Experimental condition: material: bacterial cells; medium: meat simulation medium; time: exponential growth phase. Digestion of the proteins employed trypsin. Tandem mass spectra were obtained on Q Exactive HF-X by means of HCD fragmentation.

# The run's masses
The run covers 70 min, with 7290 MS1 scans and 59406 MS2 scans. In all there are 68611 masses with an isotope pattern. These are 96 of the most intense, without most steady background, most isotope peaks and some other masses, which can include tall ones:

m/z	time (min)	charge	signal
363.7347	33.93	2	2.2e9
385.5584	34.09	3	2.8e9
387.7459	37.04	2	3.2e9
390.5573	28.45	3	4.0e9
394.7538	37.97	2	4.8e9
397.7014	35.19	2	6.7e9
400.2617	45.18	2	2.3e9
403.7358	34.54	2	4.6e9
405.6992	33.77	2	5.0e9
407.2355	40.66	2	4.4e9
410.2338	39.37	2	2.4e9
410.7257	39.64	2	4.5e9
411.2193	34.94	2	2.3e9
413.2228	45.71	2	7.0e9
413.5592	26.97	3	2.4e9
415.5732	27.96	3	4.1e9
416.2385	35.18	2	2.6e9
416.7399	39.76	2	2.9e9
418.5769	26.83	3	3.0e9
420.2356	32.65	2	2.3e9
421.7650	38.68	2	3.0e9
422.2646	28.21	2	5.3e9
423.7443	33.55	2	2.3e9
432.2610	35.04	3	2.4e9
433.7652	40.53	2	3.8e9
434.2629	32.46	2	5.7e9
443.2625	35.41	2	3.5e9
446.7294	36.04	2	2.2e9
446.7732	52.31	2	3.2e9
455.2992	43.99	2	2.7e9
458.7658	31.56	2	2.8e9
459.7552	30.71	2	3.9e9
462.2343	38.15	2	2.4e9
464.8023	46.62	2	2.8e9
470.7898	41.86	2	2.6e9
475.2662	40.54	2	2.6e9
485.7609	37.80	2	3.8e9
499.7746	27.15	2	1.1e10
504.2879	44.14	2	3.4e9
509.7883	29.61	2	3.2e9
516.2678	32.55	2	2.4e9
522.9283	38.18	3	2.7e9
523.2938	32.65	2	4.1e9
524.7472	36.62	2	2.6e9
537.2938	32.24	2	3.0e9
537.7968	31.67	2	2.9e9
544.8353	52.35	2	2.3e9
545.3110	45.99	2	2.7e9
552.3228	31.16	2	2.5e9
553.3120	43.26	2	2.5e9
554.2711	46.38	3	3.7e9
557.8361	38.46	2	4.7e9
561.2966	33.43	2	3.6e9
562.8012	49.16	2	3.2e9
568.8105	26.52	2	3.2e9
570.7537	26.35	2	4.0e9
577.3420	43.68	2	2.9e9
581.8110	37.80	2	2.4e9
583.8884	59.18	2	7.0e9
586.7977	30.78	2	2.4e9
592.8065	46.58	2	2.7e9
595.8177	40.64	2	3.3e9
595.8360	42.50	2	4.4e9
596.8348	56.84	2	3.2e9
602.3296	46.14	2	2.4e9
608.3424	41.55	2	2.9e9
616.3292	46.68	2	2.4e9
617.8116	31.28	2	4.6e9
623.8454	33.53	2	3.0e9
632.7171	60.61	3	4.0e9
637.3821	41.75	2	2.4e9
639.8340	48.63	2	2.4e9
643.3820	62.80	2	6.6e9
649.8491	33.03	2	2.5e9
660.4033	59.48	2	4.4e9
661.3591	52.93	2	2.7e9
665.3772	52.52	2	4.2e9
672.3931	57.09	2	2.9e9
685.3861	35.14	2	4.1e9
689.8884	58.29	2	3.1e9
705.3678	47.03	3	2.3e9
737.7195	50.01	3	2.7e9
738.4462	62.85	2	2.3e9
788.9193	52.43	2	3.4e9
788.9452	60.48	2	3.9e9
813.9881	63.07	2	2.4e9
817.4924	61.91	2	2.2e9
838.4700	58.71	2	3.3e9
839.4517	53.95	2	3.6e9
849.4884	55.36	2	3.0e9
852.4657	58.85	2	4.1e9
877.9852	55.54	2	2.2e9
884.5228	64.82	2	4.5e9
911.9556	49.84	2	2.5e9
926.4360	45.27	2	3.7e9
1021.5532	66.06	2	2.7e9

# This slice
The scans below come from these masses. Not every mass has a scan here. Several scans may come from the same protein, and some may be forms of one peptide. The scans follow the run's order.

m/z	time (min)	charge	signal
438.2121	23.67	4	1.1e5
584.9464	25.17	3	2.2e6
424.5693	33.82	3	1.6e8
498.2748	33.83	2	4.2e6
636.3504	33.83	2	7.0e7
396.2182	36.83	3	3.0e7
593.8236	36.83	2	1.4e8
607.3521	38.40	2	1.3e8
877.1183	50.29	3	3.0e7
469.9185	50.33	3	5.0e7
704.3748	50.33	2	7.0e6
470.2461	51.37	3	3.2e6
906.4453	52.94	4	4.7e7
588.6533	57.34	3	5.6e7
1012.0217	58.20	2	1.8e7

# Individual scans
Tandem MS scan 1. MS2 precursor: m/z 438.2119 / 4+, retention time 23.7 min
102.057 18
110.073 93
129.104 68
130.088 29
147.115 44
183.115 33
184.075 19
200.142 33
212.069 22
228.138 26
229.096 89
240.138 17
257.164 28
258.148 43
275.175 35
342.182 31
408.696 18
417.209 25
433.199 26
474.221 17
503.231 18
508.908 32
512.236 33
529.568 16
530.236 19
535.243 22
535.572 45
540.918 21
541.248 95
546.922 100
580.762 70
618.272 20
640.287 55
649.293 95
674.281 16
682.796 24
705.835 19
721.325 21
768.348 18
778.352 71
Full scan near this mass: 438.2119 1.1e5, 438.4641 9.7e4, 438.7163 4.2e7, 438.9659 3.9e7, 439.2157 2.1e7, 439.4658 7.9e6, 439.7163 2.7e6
Fragment ions: E immonium 102.06, H immonium 110.07, y1-H2O 129.10, y1-NH3 130.09, y1 147.12, a2 200.14, b2 228.14, y2-H2O 257.16, y2-NH3 258.15, y2 275.18, b3 342.18, b15+++ 535.24
Proposed sequence: LNNIHT[Dehydrated]SGHGGM[Oxidation]EEQK
Probability: 15%
Runners-up: LNNIHTS[Dehydrated]GHGGM[Oxidation]EEQK (10%); LNNIHTSGHGGM[Oxidation]EE[Dehydrated]QK (5%); LNNIHTSGHGGM[Oxidation]E[Dehydrated]EQK (5%)
The doubt is over which residue is modified.
From: Ribonuclease J (rnjA, A0A1D2KE14), if the peptide is right

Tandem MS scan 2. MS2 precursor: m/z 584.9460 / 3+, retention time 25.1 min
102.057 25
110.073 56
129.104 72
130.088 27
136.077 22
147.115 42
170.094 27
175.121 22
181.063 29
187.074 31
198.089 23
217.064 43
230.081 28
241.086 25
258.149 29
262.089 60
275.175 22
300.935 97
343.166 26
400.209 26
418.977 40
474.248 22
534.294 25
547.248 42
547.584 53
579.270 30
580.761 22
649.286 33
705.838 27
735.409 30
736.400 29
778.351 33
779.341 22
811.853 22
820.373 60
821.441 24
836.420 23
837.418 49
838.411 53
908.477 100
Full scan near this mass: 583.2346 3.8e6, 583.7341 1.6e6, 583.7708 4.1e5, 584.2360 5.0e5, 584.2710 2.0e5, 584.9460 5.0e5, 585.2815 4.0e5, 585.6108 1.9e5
Fragment ions: E immonium 102.06, H immonium 110.07, y1-H2O 129.10, y1-NH3 130.09, y1 147.12, y2-NH3 258.15, y2 275.18, b3 343.17, y15+++ 547.25, y15+++ isotope 547.58, p-NH3+++ 579.27, y11++ 580.76, y12++ 649.29, y13++ 705.84, y7 778.35, y15-NH3++ 811.85, y15++ 820.37, b8 838.41
Proposed sequence: LN[Deamidated]NIHTSGHGGMEEQK
Probability: 70%
Runners-up: LNN[Deamidated]IHTSGHGGMEEQK (30%)
The doubt is over which residue is modified.
From: Ribonuclease J (rnjA, A0A1D2KE14)

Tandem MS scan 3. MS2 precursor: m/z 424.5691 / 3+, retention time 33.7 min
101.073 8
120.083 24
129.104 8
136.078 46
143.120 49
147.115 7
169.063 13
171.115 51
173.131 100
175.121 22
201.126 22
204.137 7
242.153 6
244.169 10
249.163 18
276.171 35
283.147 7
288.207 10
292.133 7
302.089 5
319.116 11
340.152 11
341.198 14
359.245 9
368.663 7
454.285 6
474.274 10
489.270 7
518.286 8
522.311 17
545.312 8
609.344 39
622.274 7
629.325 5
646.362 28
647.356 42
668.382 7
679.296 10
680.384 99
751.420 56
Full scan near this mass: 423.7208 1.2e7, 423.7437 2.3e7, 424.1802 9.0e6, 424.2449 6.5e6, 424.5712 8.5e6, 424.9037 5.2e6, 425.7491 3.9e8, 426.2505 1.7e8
Fragment ions: Q immonium 101.07, y1-H2O 129.10, Y immonium 136.08, y1 147.12, y2 204.14, a2 249.16, y3 341.20, y4 454.29, y10-H2O++ 489.27, y6 668.38
Proposed sequence: LYQAGADVIHGK
Probability: 90%
Runners-up: nothing close
From: Ribonuclease J (rnjA, A0A1D2KE14)

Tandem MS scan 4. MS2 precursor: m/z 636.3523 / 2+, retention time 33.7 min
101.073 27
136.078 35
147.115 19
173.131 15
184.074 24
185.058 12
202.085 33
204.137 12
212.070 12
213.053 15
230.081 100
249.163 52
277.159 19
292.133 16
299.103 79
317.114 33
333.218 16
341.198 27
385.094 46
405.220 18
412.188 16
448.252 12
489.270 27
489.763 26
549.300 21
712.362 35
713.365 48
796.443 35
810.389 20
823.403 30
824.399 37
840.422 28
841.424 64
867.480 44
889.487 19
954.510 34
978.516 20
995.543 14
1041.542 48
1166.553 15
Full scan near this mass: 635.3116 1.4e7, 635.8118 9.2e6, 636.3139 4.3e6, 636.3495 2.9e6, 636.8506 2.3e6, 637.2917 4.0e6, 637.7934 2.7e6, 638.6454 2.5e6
Same neutral mass as scan 3, at another charge and at about the same time. The peaks in common include that scan's y1, y2 and y3.
Fragment ions: Q immonium 101.07, Y immonium 136.08, y1 147.12, y2 204.14, a2 249.16, b2 277.16, y3 341.20, b3 405.22, y10-H2O++ 489.27, y10-NH3++ 489.76, y8 796.44, y9 867.48, y10-NH3 978.52, y10 995.54
Proposed sequence: LYQAGADVIHGK
Probability: 99%
Runners-up: nothing close
From: Ribonuclease J (rnjA, A0A1D2KE14)
Apparently also in the isolation window: NDSIQYTDSVK, 2+, precursor 635.31. Ions: b2 230.08, b3 317.11, y3 333.22, y5 549.30, y6 712.36, y7 840.42

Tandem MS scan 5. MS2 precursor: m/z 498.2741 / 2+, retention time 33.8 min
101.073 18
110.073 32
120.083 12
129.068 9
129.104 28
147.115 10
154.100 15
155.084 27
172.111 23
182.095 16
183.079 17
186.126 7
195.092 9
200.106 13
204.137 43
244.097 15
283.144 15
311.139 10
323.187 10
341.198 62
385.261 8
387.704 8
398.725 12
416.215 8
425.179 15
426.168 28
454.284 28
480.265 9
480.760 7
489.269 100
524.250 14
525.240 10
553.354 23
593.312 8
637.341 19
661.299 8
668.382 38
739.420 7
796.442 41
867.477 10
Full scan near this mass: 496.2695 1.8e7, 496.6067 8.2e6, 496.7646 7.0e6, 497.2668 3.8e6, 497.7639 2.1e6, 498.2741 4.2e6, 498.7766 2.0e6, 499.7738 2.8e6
Compared with scan 3, the neutral mass is about 276.15 Da lighter. The two peak together, so the shorter may have broken off the longer in the ion source. The peaks in common include scan 3's y1, y2, y3, y4 and y6.
Fragment ions: a1 101.07, H immonium 110.07, internal AG 129.07, y1-H2O 129.10, y1 147.12, a2 172.11, b2-H2O 182.10, b2-NH3 183.08, y2-H2O 186.13, internal HG 195.09, b2 200.11, y2 204.14, internal GAD 244.10, b4-NH3 311.14, y3-H2O 323.19, y3 341.20, b8-H2O++ 387.70, y8++ 398.73, b9-H2O++ 416.22, b5-NH3 426.17, y4 454.28, p-H2O++ 489.27, b6-H2O 524.25, b6-NH3 525.24, y5 553.35, b7-H2O 637.34, y6 668.38, y7 739.42, y8 796.44, y9 867.48
Proposed sequence: QAGADVIHGK
Probability: 99%
Runners-up: nothing close
From: Ribonuclease J (rnjA, A0A1D2KE14)

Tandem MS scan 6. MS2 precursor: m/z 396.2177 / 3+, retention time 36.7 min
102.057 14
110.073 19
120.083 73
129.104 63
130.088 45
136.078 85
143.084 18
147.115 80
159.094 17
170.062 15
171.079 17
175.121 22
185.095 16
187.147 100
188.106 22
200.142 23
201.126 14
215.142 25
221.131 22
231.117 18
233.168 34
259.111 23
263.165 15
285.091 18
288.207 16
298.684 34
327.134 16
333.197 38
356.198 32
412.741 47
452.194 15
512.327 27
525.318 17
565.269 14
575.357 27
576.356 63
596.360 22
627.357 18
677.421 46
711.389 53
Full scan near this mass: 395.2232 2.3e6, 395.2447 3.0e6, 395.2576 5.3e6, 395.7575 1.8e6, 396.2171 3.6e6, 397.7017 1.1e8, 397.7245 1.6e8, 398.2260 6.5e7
Fragment ions: H immonium 110.07, F immonium 120.08, y1-H2O 129.10, y1-NH3 130.09, y1 147.12, a2 188.11, y4++ 263.17, y5++ 298.68, y6++ 356.20, y7++ 412.74, internal DAHQ 452.19, y4 525.32, y5 596.36, y6 711.39
Proposed sequence: NTFIDAHQIK
Probability: 99%
Runners-up: nothing close
From: Ribonuclease J (rnjA, A0A1D2KE14)

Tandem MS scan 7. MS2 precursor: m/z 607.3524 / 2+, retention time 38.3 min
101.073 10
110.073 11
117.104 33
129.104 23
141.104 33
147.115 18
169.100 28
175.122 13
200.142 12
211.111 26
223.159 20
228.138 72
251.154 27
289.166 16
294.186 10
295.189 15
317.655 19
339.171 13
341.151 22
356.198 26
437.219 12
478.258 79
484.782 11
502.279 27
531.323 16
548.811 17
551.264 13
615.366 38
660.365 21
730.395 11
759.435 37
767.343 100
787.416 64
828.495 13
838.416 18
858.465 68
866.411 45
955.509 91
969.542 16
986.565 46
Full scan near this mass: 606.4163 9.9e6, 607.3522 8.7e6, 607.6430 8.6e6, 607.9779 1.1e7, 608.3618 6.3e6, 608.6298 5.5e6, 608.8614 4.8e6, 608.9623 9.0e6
Fragment ions: Q immonium 101.07, y1-H2O 129.10, y1 147.12, a2 200.14, b2-NH3 211.11, b2 228.14, b3-NH3 339.17, b3 356.20, y9-H2O++ 484.78, y5 531.32, y10-H2O++ 548.81, y6 660.37, y7 759.44, y9-NH3 969.54, y9 986.57
Proposed sequence: VQQVVEAAIEK
Probability: 99%
Runners-up: nothing close
From: Ribonuclease J (rnjA, A0A1D2KE14)

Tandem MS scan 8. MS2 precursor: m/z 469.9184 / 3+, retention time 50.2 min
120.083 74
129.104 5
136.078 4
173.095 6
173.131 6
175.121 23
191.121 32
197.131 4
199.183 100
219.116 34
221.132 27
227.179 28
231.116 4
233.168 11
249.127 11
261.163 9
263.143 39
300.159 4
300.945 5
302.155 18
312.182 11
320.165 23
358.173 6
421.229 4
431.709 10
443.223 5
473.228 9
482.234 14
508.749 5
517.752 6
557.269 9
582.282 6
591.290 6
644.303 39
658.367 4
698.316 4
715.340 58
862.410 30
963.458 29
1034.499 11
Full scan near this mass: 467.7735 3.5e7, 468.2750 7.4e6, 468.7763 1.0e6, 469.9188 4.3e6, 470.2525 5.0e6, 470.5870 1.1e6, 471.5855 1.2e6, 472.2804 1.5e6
Fragment ions: F immonium 120.08, internal AT 173.10, y1 175.12, internal FA-CO 191.12, a2 199.18, internal FA 219.12, internal TF-CO 221.13, b2 227.18, internal TF-H2O 231.12, internal IF-CO 233.17, internal TF 249.13, internal IF 261.16, internal FAT-H2O 302.16, y2 312.18, internal FAT 320.17, y6++ 358.17, y7++ 431.71, y3 443.22, y8-H2O++ 473.23, y8++ 482.23, y9-H2O++ 508.75, y9++ 517.75, y4 557.27, y10-H2O++ 582.28, y10++ 591.29, y5 644.30, y6-NH3 698.32, y6 715.34, y7 862.41, y8 963.46, y9 1034.50
Proposed sequence: IIFATFASNMHR
Probability: 99%
Runners-up: nothing close
From: Ribonuclease J (rnjA, A0A1D2KE14)

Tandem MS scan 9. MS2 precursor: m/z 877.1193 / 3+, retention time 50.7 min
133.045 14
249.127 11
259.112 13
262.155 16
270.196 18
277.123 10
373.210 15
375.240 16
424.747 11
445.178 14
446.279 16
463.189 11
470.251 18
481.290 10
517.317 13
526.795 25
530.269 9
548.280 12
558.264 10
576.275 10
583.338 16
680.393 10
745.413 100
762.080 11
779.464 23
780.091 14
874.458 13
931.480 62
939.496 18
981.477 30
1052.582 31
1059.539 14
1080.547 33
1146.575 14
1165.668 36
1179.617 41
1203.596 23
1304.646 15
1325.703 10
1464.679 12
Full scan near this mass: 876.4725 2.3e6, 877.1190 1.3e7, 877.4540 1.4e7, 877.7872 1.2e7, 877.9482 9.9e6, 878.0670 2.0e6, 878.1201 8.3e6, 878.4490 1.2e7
Fragment ions: C(cam) immonium 133.05, y2 262.16, b2 270.20, y7++ 373.21, y3 375.24, y4 446.28, b8++ 470.25, y5 517.32, b9++ 526.80, y10++ 530.27, b10++ 583.34, b6 680.39, y7 745.41, b7 779.46, y8 874.46, y9 931.48, b8 939.50, b9 1052.58, y10 1059.54, y11 1146.58, b10 1165.67, y12 1203.60, y13 1304.65, b11 1325.70, y14 1464.68
Proposed sequence: RLPANQVC[Carbamidomethyl]ILC[Carbamidomethyl]TGSQGEPMAALSR
Probability: 99%
Runners-up: nothing close
From: Ribonuclease J (rnjA, A0A1D2KE14)
Apparently also in the isolation window: EFEGIVVTNDYNLNK, 2+, precursor 877.95. Ions: b2 277.12, b4 463.19, b5 576.28, y8 981.48, y9 1080.55, y10 1179.62

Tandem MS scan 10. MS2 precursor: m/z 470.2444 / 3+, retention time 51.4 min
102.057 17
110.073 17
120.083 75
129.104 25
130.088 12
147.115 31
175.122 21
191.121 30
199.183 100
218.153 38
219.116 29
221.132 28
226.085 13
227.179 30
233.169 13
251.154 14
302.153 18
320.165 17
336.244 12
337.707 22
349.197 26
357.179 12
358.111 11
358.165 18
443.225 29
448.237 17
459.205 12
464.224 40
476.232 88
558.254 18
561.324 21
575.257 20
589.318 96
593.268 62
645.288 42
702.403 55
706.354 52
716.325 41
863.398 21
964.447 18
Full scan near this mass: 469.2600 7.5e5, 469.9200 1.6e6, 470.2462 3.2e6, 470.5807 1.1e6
Compared with scan 8, the neutral mass is about 0.98 Da heavier. Shared peaks include scan 8's b2, y1 and y3. Shifted by that mass: scan 8's y4 to 558.25, y5 to 645.29, y6 to 716.33, y7 to 863.40, y8 to 964.45.
Fragment ions: H immonium 110.07, F immonium 120.08, y1 175.12, a2 199.18, b2 227.18, internal FAT-H2O 302.15, internal FAT 320.17, y3 443.23, y4 558.25, y5 645.29, y6 716.33, y7 863.40, y8 964.45
Proposed sequence: IIFATFASN[Deamidated]MHR
Probability: 99%
Runners-up: nothing close
From: Ribonuclease J (rnjA, A0A1D2KE14)

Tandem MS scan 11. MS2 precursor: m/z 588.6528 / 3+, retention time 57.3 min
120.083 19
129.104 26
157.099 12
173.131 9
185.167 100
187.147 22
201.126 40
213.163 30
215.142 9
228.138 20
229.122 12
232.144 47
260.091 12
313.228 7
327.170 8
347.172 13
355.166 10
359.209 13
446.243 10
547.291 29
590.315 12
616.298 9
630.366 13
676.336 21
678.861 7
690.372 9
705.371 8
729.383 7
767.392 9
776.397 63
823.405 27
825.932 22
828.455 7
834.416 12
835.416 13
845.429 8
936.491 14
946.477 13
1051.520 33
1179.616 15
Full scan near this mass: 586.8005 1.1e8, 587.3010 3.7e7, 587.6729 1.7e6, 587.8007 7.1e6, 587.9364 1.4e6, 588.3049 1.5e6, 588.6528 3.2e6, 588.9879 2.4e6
Fragment ions: F immonium 120.08, internal VG-CO 129.10, internal VG 157.10, internal SI-CO 173.13, a2 185.17, internal SI 201.13, b2 213.16, internal DI 229.12, y2 232.14, internal GDS 260.09, y3 347.17, y4 446.24, y5 547.29, y10++ 590.32, y6 676.34, y12++ 690.37, y14-H2O++ 767.39, y14++ 776.40, y7 823.41, y15++ 825.93, b8 828.46, y8 936.49, y9 1051.52, y10 1179.62
Proposed sequence: IVGDSIKDIFETVDGR
Probability: 99%
Runners-up: nothing close
From: Ribonuclease J (rnjA, A0A1D2KE14)

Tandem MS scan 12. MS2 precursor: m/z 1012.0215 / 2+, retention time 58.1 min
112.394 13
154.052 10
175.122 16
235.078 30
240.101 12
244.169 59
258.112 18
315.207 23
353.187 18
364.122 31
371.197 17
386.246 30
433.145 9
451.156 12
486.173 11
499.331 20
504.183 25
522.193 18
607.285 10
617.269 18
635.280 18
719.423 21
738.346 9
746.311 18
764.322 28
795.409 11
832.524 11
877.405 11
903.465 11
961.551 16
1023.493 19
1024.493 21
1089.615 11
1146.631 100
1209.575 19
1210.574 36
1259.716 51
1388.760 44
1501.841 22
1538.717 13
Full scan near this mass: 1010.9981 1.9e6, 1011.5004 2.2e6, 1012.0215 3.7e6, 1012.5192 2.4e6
Fragment ions: b2 235.08, internal QE-H2O 240.10, y2 244.17, internal QE 258.11, y3 315.21, internal QEL-H2O 353.19, b3 364.12, internal QEL 371.20, y4 386.25, b4-H2O 433.15, b4 451.16, y5 499.33, b5-H2O 504.18, b5 522.19, a6 607.29, b6-H2O 617.27, b6 635.28, y7 719.42, b7-H2O 746.31, b7 764.32, b8 877.41, y9 961.55, y10 1089.62, y11 1146.63, y12 1259.72, y13 1388.76, y14 1501.84
Proposed sequence: SM[Oxidation]ESALEIGQELGYIAAPK
Probability: 99%
Runners-up: nothing close
From: Ribonuclease J (rnjA, A0A1D2KE14)

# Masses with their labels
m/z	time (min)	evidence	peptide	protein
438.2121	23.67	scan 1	LNNIHT[Dehydrated]SGHGGM[Oxidation]EEQK (only a guess)	rnjA, if the peptide is right
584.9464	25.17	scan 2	LN[Deamidated]NIHTSGHGGMEEQK (site uncertain)	rnjA
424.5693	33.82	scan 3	LYQAGADVIHGK	rnjA
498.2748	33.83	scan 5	QAGADVIHGK	rnjA
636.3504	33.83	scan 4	LYQAGADVIHGK	rnjA
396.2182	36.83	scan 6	NTFIDAHQIK	rnjA
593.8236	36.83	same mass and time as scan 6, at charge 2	NTFIDAHQIK	rnjA
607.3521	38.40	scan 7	VQQVVEAAIEK	rnjA
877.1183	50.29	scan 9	RLPANQVC[Carbamidomethyl]ILC[Carbamidomethyl]TGSQGEPMAALSR	rnjA
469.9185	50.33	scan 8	IIFATFASNMHR	rnjA
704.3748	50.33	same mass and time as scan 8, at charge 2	IIFATFASNMHR	rnjA
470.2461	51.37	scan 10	IIFATFASN[Deamidated]MHR	rnjA
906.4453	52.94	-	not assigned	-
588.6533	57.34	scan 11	IVGDSIKDIFETVDGR	rnjA
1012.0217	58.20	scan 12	SM[Oxidation]ESALEIGQELGYIAAPK	rnjA

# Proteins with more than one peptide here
- Scans 2, 3, 4, 5, 6, 7, 8, 9, 10, 11 and 12: 9 peptides of Ribonuclease J (rnjA, A0A1D2KE14). These scans cover residues 210-248, 258-310 and 348-375 of its 558 residues. Scan 1 may belong here too.